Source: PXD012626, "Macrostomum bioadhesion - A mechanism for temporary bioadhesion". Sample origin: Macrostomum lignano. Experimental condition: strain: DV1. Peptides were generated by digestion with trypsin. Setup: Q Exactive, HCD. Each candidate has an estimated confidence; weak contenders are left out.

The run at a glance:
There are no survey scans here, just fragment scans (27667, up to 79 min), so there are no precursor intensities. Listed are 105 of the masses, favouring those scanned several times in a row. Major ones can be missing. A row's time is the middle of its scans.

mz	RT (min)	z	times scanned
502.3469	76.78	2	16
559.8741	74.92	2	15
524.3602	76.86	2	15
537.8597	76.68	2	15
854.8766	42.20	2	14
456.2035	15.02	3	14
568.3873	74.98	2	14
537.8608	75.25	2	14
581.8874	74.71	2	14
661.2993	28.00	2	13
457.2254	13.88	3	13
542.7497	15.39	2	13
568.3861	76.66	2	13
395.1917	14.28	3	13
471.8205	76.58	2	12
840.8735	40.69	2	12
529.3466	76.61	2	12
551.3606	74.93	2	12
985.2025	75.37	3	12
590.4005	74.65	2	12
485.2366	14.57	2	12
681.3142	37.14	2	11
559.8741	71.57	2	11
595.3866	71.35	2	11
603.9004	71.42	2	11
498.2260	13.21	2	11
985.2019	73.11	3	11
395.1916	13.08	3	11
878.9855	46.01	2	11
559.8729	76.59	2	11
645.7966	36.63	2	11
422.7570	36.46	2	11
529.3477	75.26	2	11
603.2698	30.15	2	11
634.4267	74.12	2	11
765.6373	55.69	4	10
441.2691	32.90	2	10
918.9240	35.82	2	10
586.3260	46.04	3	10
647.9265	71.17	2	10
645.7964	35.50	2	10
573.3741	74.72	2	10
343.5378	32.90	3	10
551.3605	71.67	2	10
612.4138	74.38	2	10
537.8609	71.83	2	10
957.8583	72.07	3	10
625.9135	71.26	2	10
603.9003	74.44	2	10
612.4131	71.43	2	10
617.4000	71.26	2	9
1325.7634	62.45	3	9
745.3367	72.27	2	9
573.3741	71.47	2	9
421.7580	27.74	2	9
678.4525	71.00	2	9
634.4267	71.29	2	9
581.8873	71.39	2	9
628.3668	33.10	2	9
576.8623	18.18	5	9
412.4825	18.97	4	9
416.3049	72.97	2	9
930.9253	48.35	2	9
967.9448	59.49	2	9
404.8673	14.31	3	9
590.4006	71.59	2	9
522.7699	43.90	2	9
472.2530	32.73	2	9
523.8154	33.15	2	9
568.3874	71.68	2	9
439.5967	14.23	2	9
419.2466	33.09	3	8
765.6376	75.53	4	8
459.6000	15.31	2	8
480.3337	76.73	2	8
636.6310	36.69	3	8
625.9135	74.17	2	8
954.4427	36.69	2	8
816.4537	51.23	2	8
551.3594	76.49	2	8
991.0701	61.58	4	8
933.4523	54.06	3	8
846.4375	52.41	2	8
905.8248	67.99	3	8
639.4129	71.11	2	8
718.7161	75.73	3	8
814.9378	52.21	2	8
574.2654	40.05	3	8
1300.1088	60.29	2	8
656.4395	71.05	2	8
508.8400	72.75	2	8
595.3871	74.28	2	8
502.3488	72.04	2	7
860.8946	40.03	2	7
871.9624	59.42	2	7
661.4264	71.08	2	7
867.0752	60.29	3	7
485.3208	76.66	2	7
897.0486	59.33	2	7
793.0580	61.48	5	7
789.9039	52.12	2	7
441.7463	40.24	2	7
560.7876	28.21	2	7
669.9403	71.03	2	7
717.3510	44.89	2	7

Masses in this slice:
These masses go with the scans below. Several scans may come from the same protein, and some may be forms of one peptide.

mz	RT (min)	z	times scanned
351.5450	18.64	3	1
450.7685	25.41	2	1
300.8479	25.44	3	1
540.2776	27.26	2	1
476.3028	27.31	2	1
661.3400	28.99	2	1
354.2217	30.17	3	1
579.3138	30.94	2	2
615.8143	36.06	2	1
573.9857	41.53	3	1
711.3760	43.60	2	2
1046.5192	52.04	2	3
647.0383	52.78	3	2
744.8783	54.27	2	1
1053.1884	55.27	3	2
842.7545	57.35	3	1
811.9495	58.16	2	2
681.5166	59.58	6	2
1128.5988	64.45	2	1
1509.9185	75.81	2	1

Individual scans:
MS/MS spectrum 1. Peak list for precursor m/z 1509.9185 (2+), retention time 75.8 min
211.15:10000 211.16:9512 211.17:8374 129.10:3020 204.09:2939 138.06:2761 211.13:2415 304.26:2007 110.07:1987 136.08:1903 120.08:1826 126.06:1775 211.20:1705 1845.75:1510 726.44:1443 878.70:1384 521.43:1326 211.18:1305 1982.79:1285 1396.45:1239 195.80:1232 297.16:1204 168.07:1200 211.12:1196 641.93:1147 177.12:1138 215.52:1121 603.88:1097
Sequence: unknown

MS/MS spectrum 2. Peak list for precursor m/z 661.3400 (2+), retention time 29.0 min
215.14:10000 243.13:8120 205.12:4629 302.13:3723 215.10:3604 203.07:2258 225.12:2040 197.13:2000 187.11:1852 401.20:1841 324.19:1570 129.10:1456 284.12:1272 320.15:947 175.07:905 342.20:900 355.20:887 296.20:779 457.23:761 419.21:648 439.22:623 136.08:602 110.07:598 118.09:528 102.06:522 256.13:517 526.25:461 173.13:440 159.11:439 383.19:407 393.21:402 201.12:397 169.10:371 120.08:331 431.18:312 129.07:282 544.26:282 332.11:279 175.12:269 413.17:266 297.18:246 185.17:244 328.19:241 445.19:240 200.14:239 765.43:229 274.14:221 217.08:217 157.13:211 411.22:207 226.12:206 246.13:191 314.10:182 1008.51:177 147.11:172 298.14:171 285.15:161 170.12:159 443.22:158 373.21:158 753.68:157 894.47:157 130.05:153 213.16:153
Sequence: unknown

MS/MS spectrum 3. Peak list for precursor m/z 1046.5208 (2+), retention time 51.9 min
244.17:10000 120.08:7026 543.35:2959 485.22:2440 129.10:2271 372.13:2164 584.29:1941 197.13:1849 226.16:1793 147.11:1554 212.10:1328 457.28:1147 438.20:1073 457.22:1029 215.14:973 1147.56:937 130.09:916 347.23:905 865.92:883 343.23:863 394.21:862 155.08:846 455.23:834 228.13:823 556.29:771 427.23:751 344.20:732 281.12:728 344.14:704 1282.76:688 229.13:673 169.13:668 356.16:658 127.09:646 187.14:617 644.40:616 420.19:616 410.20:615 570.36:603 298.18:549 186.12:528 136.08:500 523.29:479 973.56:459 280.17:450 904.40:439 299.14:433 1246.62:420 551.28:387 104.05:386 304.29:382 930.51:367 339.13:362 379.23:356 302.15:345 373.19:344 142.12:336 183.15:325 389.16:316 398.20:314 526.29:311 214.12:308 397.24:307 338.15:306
Sequence: LTFPGGC[Carbamidomethyl]LVGC[Carbamidomethyl]TAGMINVPK 99%
From: Electron transfer flavoprotein-ubiquinone oxidoreductase (A0A1I8IYY6)
Fragment ions: 147.11 y1, 244.17 y2, 343.23 y3, 457.28 y4, 570.36 y5, 930.51 y9, 1147.56 y11, 1246.62 y12, 865.92 y17²⁺, 215.14 b2, 129.10 y1-H2O, 130.09 y1-NH3, 226.16 y2-H2O, 197.13 b2-H2O, 344.20 b3-H2O, 187.14 a2, 186.12 int. NV-CO, 212.10 int. PGG, 214.12 int. NV, 228.13 int. IN, 302.15 int. FPG, 372.13 int. PGGC[Carbamidomethyl], 373.19 int. C[Carbamidomethyl]LV, 485.22 int. PGGC[Carbamidomethyl]L, 584.29 int. PGGC[Carbamidomethyl]LV, 104.05 M immonium, 120.08 F immonium
Probably co-isolated: GPSNVIENPVLSELTPVTVK, charge 2, m/z 1047.07; its peaks: 155.08 b2, 347.23 y3, 356.16 b4, 455.23 b5, 543.35 y5, 644.40 y6, 973.56 y9, 1282.76 y12

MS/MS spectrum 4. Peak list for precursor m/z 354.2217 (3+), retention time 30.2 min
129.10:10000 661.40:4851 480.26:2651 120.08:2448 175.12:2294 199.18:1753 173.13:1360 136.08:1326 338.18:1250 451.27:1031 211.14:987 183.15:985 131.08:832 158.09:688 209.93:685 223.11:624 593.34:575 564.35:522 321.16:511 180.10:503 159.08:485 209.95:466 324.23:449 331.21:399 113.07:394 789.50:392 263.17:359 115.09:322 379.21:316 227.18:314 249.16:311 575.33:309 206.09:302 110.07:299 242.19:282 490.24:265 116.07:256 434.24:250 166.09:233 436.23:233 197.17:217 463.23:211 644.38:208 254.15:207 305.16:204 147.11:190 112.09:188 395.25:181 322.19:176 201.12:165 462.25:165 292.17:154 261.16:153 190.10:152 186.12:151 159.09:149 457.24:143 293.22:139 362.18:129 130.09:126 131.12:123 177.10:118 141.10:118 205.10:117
Sequence: ASLKPLLYR 99%
From: Dolichyl-diphosphooligosaccharide--protein glycosyltransferase 48 kDa subunit (BOX15_Mlig024858g2, A0A267FM10)
Fragment ions: 175.12 y1, 338.18 y2, 451.27 y3, 564.35 y4, 661.40 y5, 331.21 y5²⁺, 789.50 y6, 395.25 y6²⁺, 159.08 b2, 249.16 b5²⁺, 158.09 y1-NH3, 321.16 y2-NH3, 434.24 y3-NH3, 644.38 y5-NH3, 254.15 b3-H2O, 131.08 a2, 324.23 int. PLL, 112.09 R-NH3 immonium, 136.08 Y immonium

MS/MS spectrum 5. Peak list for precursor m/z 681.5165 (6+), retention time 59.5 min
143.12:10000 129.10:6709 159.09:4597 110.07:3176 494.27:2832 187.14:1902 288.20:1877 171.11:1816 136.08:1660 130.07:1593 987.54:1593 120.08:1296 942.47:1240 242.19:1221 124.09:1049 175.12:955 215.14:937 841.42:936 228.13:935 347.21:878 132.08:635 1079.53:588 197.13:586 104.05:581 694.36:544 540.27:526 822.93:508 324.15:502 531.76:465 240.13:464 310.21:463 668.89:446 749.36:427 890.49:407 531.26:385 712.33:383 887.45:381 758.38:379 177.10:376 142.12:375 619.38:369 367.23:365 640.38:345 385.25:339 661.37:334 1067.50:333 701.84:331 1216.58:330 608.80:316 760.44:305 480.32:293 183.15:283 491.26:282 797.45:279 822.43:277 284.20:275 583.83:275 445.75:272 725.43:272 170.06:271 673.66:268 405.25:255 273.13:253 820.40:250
Sequence: not identified

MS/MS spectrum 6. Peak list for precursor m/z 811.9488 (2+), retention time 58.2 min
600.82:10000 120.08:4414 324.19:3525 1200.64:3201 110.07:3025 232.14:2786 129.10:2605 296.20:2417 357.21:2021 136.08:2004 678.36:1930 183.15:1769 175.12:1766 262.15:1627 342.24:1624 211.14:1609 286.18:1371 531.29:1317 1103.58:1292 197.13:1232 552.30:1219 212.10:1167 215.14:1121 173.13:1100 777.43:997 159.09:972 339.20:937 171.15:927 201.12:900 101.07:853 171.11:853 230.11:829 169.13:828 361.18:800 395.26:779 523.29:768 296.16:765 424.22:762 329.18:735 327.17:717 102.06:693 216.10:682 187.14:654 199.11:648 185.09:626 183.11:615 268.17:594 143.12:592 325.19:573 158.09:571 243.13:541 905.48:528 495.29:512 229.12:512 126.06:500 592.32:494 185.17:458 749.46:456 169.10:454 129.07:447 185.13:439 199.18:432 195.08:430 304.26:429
Sequence: [Gln->pyro-Glu]-QLVVPPTQVFGLEGR 99%
From: Oligomycin sensitivity conferral protein (A0A1I8H9R3)
Fragment ions: 175.12 y1, 232.14 y2, 361.18 y3, 531.29 y5, 678.36 y6, 777.43 y7, 905.48 y8, 1103.58 y10, 552.30 y10²⁺, 1200.64 y11, 600.82 y11²⁺, 324.19 b3, 158.09 y1-NH3, 197.13 a2, 296.20 a3, 143.12 int. GL-CO, 171.11 int. GL, 199.11 int. PT, 212.10 int. TQ-H2O, 215.14 int. LE-CO, 230.11 int. TQ, 243.13 int. LE, 296.16 int. PPT, 327.17 int. PTQ, 329.18 int. TQV, 424.22 int. PPTQ, 523.29 int. PPTQV, 101.07 Q immonium, 102.06 E immonium, 120.08 F immonium

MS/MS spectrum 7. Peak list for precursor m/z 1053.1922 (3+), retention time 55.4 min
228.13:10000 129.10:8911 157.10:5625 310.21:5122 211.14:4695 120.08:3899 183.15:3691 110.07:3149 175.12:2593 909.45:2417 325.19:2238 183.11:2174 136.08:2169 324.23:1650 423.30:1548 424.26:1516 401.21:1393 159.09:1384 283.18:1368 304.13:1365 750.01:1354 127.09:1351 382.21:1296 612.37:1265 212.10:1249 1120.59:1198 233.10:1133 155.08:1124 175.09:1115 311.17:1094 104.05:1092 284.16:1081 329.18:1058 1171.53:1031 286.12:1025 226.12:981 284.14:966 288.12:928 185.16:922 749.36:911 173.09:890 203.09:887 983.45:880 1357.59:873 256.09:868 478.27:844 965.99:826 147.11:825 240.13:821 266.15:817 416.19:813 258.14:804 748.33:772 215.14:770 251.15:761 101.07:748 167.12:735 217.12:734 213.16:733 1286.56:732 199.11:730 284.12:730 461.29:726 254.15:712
Sequence: GVAMTADSANPLVLPILHADSTAYSFNPER 90%
From: Dolichyl-diphosphooligosaccharide--protein glycosyltransferase 48 kDa subunit (BOX15_Mlig024858g2, A0A267FM10)
Fragment ions: 175.12 y1, 401.21 y3, 749.36 y6, 983.45 y8, 1171.53 y10, 1286.56 y11, 909.45 y16²⁺, 965.99 y17²⁺, 1120.59 y20²⁺, 157.10 b2, 228.13 b3, 129.10 a2, 155.08 int. TA-H2O, 173.09 int. TA, 175.09 int. AM-CO, 183.15 int. PL-CO, 185.16 int. LV-CO, 203.09 int. AM, 211.14 int. PL, 212.10 int. NP, 213.16 int. LV, 233.10 int. MT, 251.15 int. LH, 286.12 int. AMT-H2O, 288.12 int. TAD, 304.13 int. AMT, 310.21 int. PLV, 324.23 int. LPI, 325.19 int. NPL, 423.30 int. PLVL, 424.26 int. NPLV, 461.29 int. PILH, 104.05 M immonium, 110.07 H immonium, 120.08 F immonium, 136.08 Y immonium

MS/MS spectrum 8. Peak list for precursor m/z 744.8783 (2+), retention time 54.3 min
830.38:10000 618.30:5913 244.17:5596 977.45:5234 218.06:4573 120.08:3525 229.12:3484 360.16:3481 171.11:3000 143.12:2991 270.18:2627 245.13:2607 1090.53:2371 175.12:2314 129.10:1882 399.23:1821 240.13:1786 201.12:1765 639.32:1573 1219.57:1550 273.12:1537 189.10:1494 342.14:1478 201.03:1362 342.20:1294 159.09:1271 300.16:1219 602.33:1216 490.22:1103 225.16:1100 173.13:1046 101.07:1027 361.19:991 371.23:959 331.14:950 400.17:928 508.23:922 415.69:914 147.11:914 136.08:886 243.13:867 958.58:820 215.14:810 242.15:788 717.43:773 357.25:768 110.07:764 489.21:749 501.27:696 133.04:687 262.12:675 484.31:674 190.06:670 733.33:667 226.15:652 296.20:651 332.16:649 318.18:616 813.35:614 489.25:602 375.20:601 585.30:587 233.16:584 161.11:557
Sequence: GLVELFPDWQER 99%
From: Electron transfer flavoprotein-ubiquinone oxidoreductase (A0A1I8IYY6)
Fragment ions: 175.12 y1, 618.30 y4, 733.33 y5, 830.38 y6, 415.69 y6²⁺, 977.45 y7, 1090.53 y8, 1219.57 y9, 171.11 b2, 270.18 b3, 399.23 b4, 813.35 y6-NH3, 143.12 a2, 371.23 a4, 201.12 int. VE-CO, 215.14 int. EL-CO, 229.12 int. VE, 243.13 int. EL, 245.13 int. FP, 342.20 int. LVE, 360.16 int. FPD, 101.07 Q immonium, 120.08 F immonium, 159.09 W immonium
Probably co-isolated: GC[Carbamidomethyl]LSLLQVNFIPK, charge 2, m/z 744.92; its peaks: 147.11 y1, 218.06 b2, 244.17 y2, 331.14 b3, 357.25 y3, 717.43 y6, 958.58 y8

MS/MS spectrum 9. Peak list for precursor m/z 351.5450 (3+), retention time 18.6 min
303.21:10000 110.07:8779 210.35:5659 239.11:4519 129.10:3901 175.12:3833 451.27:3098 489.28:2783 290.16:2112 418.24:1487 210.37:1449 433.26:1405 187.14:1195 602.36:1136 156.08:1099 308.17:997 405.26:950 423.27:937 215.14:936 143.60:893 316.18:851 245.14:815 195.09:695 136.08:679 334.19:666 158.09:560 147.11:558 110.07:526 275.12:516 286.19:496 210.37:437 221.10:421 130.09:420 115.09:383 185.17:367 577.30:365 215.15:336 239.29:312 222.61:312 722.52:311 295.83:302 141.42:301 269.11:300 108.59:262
Sequence: HTLVIADKR 99%
From: Dolichyl-diphosphooligosaccharide--protein glycosyltransferase 48 kDa subunit (BOX15_Mlig024858g2, A0A267FM10)
Fragment ions: 175.12 y1, 303.21 y2, 418.24 y3, 489.28 y4, 245.14 y4²⁺, 602.36 y5, 239.11 b2, 451.27 b4, 158.09 y1-NH3, 286.19 y2-NH3, 143.60 y2-NH3²⁺, 221.10 b2-H2O, 334.19 b3-H2O, 433.26 b4-H2O, 423.27 a4, 187.14 int. TL-CO, 215.14 int. TL, 110.07 H immonium

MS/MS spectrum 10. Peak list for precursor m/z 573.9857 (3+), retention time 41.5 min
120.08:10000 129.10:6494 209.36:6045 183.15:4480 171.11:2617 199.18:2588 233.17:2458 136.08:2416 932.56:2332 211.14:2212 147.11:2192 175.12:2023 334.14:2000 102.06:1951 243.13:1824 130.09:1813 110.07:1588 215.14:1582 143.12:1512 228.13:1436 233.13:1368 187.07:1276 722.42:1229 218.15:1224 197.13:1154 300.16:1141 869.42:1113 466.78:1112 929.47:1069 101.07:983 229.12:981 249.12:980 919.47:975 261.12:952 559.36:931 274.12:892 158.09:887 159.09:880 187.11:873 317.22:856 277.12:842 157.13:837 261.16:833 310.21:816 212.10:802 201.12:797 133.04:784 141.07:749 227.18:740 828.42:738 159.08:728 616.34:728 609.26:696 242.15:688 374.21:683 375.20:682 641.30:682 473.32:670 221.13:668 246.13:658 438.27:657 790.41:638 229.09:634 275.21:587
Sequence: LGEFLNNPLYNKVAK 99%
From: Oligomycin sensitivity conferral protein (A0A1I8H9R3)
Fragment ions: 147.11 y1, 218.15 y2, 317.22 y3, 559.36 y5, 722.42 y6, 932.56 y8, 466.78 y8²⁺, 171.11 b2, 300.16 b3, 129.10 y1-H2O, 130.09 y1-NH3, 201.12 y2-NH3, 143.12 a2, 334.14 int. GEF, 374.21 int. PLY, 375.20 int. FLN, 616.34 int. PLYNK, 102.06 E immonium, 120.08 F immonium, 136.08 Y immonium

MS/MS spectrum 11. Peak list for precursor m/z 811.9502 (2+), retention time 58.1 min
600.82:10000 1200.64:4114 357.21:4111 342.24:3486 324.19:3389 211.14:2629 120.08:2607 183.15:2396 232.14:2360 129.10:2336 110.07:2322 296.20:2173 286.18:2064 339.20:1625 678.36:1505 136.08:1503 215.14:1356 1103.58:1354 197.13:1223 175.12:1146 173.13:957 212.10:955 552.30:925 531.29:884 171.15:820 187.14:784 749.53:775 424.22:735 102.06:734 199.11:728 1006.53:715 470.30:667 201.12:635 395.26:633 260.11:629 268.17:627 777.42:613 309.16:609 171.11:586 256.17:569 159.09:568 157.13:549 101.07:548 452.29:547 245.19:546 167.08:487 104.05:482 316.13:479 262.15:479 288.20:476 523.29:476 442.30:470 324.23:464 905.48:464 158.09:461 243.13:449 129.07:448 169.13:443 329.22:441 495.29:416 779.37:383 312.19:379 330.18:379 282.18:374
The same precursor as scan 6 and at about the same time. Shared peaks include scan 6's y5, y6, y7, y8, y10, y10²⁺, y11 and y11²⁺.
Sequence: [Gln->pyro-Glu]-QLVVPPTQVFGLEGR 99%
From: Oligomycin sensitivity conferral protein (A0A1I8H9R3)
Fragment ions: 175.12 y1, 232.14 y2, 531.29 y5, 678.36 y6, 777.42 y7, 905.48 y8, 1006.53 y9, 1103.58 y10, 552.30 y10²⁺, 1200.64 y11, 600.82 y11²⁺, 324.19 b3, 158.09 y1-NH3, 197.13 a2, 296.20 a3, 171.11 int. GL, 199.11 int. PT, 215.14 int. LE-CO, 243.13 int. LE, 424.22 int. PPTQ, 523.29 int. PPTQV, 101.07 Q immonium, 102.06 E immonium, 120.08 F immonium

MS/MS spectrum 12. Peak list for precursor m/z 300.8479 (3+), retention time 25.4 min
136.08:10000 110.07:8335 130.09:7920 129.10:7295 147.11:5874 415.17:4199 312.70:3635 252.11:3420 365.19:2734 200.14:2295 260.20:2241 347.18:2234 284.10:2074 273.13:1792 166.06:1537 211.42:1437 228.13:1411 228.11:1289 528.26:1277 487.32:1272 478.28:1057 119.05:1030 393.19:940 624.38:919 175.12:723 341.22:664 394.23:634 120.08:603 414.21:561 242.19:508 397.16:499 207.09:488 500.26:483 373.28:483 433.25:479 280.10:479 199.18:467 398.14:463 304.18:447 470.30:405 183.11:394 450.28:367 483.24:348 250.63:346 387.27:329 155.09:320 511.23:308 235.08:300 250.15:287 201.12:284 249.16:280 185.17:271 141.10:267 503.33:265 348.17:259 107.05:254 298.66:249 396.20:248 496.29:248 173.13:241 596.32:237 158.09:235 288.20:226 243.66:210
Sequence: LYHNLLK 99%
From: Oligomycin sensitivity conferral protein (A0A1I8H9R3)
Fragment ions: 147.11 y1, 260.20 y2, 373.28 y3, 487.32 y4, 624.38 y5, 312.70 y5²⁺, 394.23 y6²⁺, 414.21 b3, 528.26 b4, 129.10 y1-H2O, 130.09 y1-NH3, 242.19 y2-H2O, 470.30 y4-NH3, 304.18 y5-NH3²⁺, 396.20 b3-H2O, 511.23 b4-NH3, 249.16 a2, 500.26 a4, 200.14 int. NL-CO, 228.13 int. NL, 252.11 int. HN, 341.22 int. NLL, 365.19 int. HNL, 415.17 int. YHN, 478.28 int. HNLL, 110.07 H immonium, 136.08 Y immonium

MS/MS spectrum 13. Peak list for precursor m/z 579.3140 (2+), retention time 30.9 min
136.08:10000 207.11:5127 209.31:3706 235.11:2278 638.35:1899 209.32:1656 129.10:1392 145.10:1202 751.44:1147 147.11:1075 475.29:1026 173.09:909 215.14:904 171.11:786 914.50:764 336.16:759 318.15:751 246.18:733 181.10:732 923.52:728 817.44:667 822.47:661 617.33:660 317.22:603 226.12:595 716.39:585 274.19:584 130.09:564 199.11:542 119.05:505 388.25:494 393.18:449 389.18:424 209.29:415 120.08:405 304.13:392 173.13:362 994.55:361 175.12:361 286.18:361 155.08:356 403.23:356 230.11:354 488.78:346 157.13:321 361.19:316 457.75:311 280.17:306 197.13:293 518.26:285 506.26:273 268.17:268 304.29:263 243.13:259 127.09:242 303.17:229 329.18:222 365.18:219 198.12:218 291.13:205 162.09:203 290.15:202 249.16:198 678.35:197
Sequence: YATALYSAAVK 99%
From: Oligomycin sensitivity conferral protein (A0A1I8H9R3)
Fragment ions: 147.11 y1, 246.18 y2, 317.22 y3, 388.25 y4, 475.29 y5, 638.35 y6, 751.44 y7, 822.47 y8, 923.52 y9, 994.55 y10, 235.11 b2, 336.16 b3, 129.10 y1-H2O, 130.09 y1-NH3, 403.23 y8-NH3²⁺, 488.78 y10-H2O²⁺, 318.15 b3-H2O, 389.18 b4-H2O, 207.11 a2, 145.10 int. AT-CO, 155.08 int. AT-H2O, 171.11 int. AV, 173.09 int. AT, 230.11 int. SAA, 268.17 int. TAL-H2O, 286.18 int. TAL, 329.18 int. SAAV, 393.18 int. YSAA, 136.08 Y immonium

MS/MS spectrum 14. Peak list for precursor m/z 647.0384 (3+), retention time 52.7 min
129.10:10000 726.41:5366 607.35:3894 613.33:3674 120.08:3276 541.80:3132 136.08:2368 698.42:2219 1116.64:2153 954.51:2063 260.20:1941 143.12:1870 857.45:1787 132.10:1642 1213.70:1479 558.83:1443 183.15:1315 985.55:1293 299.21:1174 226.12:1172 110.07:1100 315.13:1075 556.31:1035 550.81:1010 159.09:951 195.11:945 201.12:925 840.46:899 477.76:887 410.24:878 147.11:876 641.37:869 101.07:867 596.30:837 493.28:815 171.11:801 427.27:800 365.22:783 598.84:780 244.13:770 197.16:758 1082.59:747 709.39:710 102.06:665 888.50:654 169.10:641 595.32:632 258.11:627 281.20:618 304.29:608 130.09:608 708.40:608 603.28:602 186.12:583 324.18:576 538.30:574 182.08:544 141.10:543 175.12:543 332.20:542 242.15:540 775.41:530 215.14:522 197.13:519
Sequence: unidentified

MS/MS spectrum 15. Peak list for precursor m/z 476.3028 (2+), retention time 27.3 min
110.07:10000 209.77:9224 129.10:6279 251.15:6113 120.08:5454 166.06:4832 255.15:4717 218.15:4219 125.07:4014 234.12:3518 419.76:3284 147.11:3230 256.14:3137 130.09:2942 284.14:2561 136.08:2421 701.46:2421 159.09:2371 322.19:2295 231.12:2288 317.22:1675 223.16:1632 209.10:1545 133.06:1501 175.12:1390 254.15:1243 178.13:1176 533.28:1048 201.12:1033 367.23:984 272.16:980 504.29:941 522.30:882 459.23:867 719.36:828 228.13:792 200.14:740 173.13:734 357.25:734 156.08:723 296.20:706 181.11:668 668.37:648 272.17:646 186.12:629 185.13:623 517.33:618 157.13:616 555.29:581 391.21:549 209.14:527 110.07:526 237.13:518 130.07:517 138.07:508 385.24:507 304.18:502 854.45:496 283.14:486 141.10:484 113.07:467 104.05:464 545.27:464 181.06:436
Sequence: IHALSIVAK 99%
From: BolA family transcriptional regulator (A0A1I8H8C6)
Fragment ions: 147.11 y1, 218.15 y2, 317.22 y3, 517.33 y5, 701.46 y7, 419.76 y8²⁺, 251.15 b2, 322.19 b3, 522.30 b5, 129.10 y1-H2O, 130.09 y1-NH3, 200.14 y2-H2O, 201.12 y2-NH3, 304.18 b3-H2O, 504.29 b5-H2O, 223.16 a2, 254.15 int. ALS-H2O, 272.16 int. ALS, 385.24 int. ALSI, 110.07 H immonium

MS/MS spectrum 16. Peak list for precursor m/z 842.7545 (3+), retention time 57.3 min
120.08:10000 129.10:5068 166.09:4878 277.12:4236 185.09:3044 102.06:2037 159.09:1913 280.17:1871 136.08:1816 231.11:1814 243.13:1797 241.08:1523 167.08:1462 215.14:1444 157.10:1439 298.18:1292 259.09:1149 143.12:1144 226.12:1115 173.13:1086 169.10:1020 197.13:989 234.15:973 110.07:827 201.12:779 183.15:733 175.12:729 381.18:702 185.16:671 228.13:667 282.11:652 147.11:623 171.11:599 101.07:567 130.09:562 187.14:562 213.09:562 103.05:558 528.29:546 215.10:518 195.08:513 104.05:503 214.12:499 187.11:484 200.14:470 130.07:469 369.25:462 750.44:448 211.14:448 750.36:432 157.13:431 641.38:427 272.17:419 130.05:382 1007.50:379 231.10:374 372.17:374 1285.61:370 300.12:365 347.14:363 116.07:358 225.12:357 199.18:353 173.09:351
Sequence: VDPSIVGGMTVAIGDKFVDMSTASK at M+1 50%; else ELELRADQESREAPKPEEAAEK at M+1 10%; else other 40%
Different peptides fit this precursor.
From: Oligomycin sensitivity conferral protein (A0A1I8H9R3), if the peptide is right
Fragment ions under the best match: 147.11 y1, 234.15 y2, 1285.61 y12, 1007.50 y20²⁺, 215.10 b2, 129.10 y1-H2O, 130.09 y1-NH3, 381.18 b4-H2O, 187.11 a2, 214.12 int. VGG, 280.17 int. PSI-H2O, 282.11 int. DPS-H2O, 298.18 int. PSI, 300.12 int. DPS, 347.14 int. GGMT, 104.05 M immonium, 120.08 F immonium

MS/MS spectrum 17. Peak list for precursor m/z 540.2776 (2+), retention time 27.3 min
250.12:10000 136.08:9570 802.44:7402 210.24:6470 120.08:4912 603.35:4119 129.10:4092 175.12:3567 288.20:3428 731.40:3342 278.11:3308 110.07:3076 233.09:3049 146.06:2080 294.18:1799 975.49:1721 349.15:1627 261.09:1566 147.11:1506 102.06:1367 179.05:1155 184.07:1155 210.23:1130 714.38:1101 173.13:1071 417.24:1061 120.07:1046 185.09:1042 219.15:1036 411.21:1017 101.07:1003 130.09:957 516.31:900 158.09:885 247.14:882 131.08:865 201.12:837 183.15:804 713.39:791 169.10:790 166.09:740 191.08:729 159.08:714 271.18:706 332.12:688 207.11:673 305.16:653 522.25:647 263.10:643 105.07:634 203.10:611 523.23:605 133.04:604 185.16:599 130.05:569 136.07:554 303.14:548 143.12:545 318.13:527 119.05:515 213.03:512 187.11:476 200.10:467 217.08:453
Sequence: NYAQSVELR 99%
From: 6-phosphofructokinase (A0A1I8IWC3)
Fragment ions: 175.12 y1, 288.20 y2, 417.24 y3, 516.31 y4, 603.35 y5, 731.40 y6, 802.44 y7, 278.11 b2, 349.15 b3, 158.09 y1-NH3, 271.18 y2-NH3, 713.39 y6-H2O, 714.38 y6-NH3, 261.09 b2-NH3, 332.12 b3-NH3, 250.12 a2, 169.10 int. SV-H2O, 187.11 int. SV, 200.10 int. AQ, 101.07 Q immonium, 102.06 E immonium, 136.08 Y immonium

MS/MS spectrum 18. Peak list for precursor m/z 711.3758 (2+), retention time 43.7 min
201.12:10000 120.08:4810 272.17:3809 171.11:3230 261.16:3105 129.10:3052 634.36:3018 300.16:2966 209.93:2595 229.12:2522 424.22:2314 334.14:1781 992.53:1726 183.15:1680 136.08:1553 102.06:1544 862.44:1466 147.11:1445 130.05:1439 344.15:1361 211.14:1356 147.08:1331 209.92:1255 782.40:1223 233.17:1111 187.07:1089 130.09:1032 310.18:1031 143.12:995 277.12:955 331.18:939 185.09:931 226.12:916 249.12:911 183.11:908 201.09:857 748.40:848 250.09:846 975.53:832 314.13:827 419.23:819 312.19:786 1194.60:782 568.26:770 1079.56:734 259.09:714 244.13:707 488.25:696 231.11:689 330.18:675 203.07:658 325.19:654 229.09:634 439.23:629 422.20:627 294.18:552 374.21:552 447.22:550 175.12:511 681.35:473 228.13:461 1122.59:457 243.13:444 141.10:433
Compared with scan 10, the neutral mass is about 298.20 Da lighter. Recurring here: that scan's b2, b3 and y1. Shifted by that mass: scan 10's y5 to 261.16 (y2 here), y6 to 424.22 (y3 here), y8 to 634.36 (y5 here).
Sequence: LGEFLNNPLYNK 99%
From: Oligomycin sensitivity conferral protein (A0A1I8H9R3)
Fragment ions: 147.11 y1, 261.16 y2, 424.22 y3, 634.36 y5, 748.40 y6, 862.44 y7, 975.53 y8, 1122.59 y9, 171.11 b2, 300.16 b3, 447.22 b4, 129.10 y1-H2O, 130.09 y1-NH3, 244.13 y2-NH3, 143.12 a2, 419.23 a4, 325.19 int. NPL, 334.14 int. GEF, 374.21 int. PLY, 488.25 int. NPLY, 102.06 E immonium, 120.08 F immonium, 136.08 Y immonium
Probably co-isolated: DLDSPLTLEEYK, charge 2, m/z 711.86; its peaks: 229.12 b2, 310.18 y2, 344.15 b3, 568.26 y4, 681.35 y5, 782.40 y6, 992.53 y8, 1079.56 y9, 1194.60 y10

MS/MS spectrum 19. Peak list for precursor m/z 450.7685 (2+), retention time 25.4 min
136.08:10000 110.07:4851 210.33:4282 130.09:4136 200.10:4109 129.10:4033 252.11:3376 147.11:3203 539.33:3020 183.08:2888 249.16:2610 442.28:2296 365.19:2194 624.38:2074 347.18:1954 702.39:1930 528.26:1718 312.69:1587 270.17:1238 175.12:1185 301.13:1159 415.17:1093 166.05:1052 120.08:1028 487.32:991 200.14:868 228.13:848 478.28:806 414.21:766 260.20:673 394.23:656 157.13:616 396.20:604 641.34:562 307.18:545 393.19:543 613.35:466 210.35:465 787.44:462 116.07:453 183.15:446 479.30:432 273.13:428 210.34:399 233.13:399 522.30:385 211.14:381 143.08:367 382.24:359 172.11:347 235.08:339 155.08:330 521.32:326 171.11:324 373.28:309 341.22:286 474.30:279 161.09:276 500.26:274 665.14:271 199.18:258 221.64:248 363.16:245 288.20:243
The same neutral mass as scan 12, in a different charge state and at about the same time. Shared peaks include that scan's b4, y1, y2, y3, y4, y5, y5²⁺ and y6²⁺.
Sequence: LYHNLLK 99%
From: Oligomycin sensitivity conferral protein (A0A1I8H9R3)
Fragment ions: 147.11 y1, 260.20 y2, 373.28 y3, 487.32 y4, 624.38 y5, 312.69 y5²⁺, 787.44 y6, 394.23 y6²⁺, 414.21 b3, 528.26 b4, 641.34 b5, 129.10 y1-H2O, 130.09 y1-NH3, 396.20 b3-H2O, 249.16 a2, 500.26 a4, 613.35 a5, 200.14 int. NL-CO, 228.13 int. NL, 252.11 int. HN, 273.13 int. YH-CO, 301.13 int. YH, 341.22 int. NLL, 365.19 int. HNL, 415.17 int. YHN, 478.28 int. HNLL, 110.07 H immonium, 136.08 Y immonium

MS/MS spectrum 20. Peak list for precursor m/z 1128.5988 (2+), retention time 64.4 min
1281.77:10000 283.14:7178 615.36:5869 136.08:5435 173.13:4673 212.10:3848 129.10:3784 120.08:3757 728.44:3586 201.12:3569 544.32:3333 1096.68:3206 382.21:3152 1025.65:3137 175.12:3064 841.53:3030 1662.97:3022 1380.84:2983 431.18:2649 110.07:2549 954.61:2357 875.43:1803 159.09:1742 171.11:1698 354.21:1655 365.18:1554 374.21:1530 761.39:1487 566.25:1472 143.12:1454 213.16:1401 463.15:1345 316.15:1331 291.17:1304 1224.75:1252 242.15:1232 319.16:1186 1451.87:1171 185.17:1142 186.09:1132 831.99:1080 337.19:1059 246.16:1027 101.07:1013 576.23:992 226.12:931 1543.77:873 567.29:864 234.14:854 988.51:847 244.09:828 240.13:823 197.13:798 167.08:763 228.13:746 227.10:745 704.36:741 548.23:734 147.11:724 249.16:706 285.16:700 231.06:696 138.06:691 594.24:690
Sequence: SIDDYPNAVGQAALLIAGLQAR 99%
From: Dolichyl-diphosphooligosaccharide--protein glycosyltransferase 48 kDa subunit (BOX15_Mlig024858g2, A0A267FM10)
Fragment ions: 175.12 y1, 246.16 y2, 374.21 y3, 544.32 y5, 615.36 y6, 728.44 y7, 841.53 y8, 954.61 y9, 1025.65 y10, 1096.68 y11, 1224.75 y12, 1281.77 y13, 1380.84 y14, 1451.87 y15, 1662.97 y17, 831.99 y17²⁺, 201.12 b2, 316.15 b3, 431.18 b4, 594.24 b5, 576.23 b5-H2O, 173.13 a2, 566.25 a5, 143.12 int. AV-CO, 171.11 int. AV, 186.09 int. NA, 212.10 int. PN, 228.13 int. AVG, 231.06 int. DD, 242.15 int. LQ, 283.14 int. PNA, 285.16 int. NAV, 382.21 int. PNAV, 567.29 int. PNAVGQ, 101.07 Q immonium, 136.08 Y immonium

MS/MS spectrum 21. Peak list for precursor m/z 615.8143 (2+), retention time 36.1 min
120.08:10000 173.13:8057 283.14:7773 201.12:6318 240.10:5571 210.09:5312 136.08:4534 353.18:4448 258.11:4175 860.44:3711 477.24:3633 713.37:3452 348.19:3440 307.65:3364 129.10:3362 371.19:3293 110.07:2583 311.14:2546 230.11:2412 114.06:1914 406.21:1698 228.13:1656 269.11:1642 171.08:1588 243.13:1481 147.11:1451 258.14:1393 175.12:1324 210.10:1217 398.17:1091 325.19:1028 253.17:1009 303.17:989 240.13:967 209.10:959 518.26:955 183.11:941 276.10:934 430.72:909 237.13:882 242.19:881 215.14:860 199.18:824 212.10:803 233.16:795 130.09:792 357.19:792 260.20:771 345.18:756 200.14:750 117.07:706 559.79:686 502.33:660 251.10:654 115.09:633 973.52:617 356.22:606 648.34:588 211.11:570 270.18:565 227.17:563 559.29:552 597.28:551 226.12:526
Sequence: [Acetyl]-AGSLFVHASGSR 99%
From: Uncharacterized protein (BOX15_Mlig001418g3, A0A267GFT2)
Fragment ions: 175.12 y1, 406.21 y4, 477.24 y5, 307.65 y6²⁺, 713.37 y7, 357.19 y7²⁺, 860.44 y8, 430.72 y8²⁺, 973.52 y9, 559.29 y11²⁺, 114.06 b1, 171.08 b2, 258.11 b3, 371.19 b4, 518.26 b5, 597.28 y6-NH3, 240.10 b3-H2O, 353.18 b4-H2O, 230.11 a3, 173.13 int. SL-CO, 183.11 int. SL-H2O, 201.12 int. SL, 209.10 int. HA, 237.13 int. VH, 240.13 int. GSL-H2O, 258.14 int. GSL, 348.19 int. SLF, 110.07 H immonium, 120.08 F immonium, 559.79 y11²⁺ 13C

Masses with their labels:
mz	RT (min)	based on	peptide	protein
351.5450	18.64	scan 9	HTLVIADKR	Dolichyl-diphosphooligosaccharide--protein glycosyltransferase 48 kDa subunit (A0A267FM10)
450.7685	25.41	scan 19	LYHNLLK	Oligomycin sensitivity conferral protein (A0A1I8H9R3)
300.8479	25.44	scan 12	LYHNLLK	Oligomycin sensitivity conferral protein (A0A1I8H9R3)
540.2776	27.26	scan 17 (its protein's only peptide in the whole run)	NYAQSVELR	6-phosphofructokinase (A0A1I8IWC3) (rests on one peptide)
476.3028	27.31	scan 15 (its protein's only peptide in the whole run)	IHALSIVAK	BolA family transcriptional regulator (A0A1I8H8C6) (rests on one peptide)
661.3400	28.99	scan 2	unknown	-
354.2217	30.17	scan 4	ASLKPLLYR	Dolichyl-diphosphooligosaccharide--protein glycosyltransferase 48 kDa subunit (A0A267FM10)
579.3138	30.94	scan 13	YATALYSAAVK	Oligomycin sensitivity conferral protein (A0A1I8H9R3)
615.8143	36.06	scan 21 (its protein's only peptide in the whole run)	[Acetyl]-AGSLFVHASGSR	Uncharacterized protein (A0A267GFT2) (rests on one peptide)
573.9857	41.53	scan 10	LGEFLNNPLYNKVAK	Oligomycin sensitivity conferral protein (A0A1I8H9R3)
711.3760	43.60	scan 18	LGEFLNNPLYNK	Oligomycin sensitivity conferral protein (A0A1I8H9R3)
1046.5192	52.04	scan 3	LTFPGGC[Carbamidomethyl]LVGC[Carbamidomethyl]TAGMINVPK	Electron transfer flavoprotein-ubiquinone oxidoreductase (A0A1I8IYY6)
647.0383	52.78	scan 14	unknown	-
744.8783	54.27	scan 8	GLVELFPDWQER	Electron transfer flavoprotein-ubiquinone oxidoreductase (A0A1I8IYY6)
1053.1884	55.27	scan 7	GVAMTADSANPLVLPILHADSTAYSFNPER	Dolichyl-diphosphooligosaccharide--protein glycosyltransferase 48 kDa subunit (A0A267FM10)
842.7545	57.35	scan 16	VDPSIVGGMTVAIGDKFVDMSTASK at M+1 (uncertain)	Oligomycin sensitivity conferral protein (A0A1I8H9R3), if the peptide is right
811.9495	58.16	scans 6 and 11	[Gln->pyro-Glu]-QLVVPPTQVFGLEGR	Oligomycin sensitivity conferral protein (A0A1I8H9R3)
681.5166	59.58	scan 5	unknown	-
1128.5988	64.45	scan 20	SIDDYPNAVGQAALLIAGLQAR	Dolichyl-diphosphooligosaccharide--protein glycosyltransferase 48 kDa subunit (A0A267FM10)
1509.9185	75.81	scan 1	unknown	-

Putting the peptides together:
- Scans 3 and 8: 2 peptides of Electron transfer flavoprotein-ubiquinone oxidoreductase (A0A1I8IYY6). These scans cover residues 124-135 and 379-398 of its 693 residues.
- Scans 4, 7, 9 and 20: 4 peptides of Dolichyl-diphosphooligosaccharide--protein glycosyltransferase 48 kDa subunit (BOX15_Mlig024858g2, A0A267FM10). These scans cover residues 174-182 and 197-257 of its 473 residues.
- Scans 6, 10, 11, 12, 13, 18 and 19: 5 peptides of Oligomycin sensitivity conferral protein (A0A1I8H9R3). These scans cover residues 1259-1284, 1308-1322 and 1438-1444 of its 2684 residues. Scan 16 may belong here too.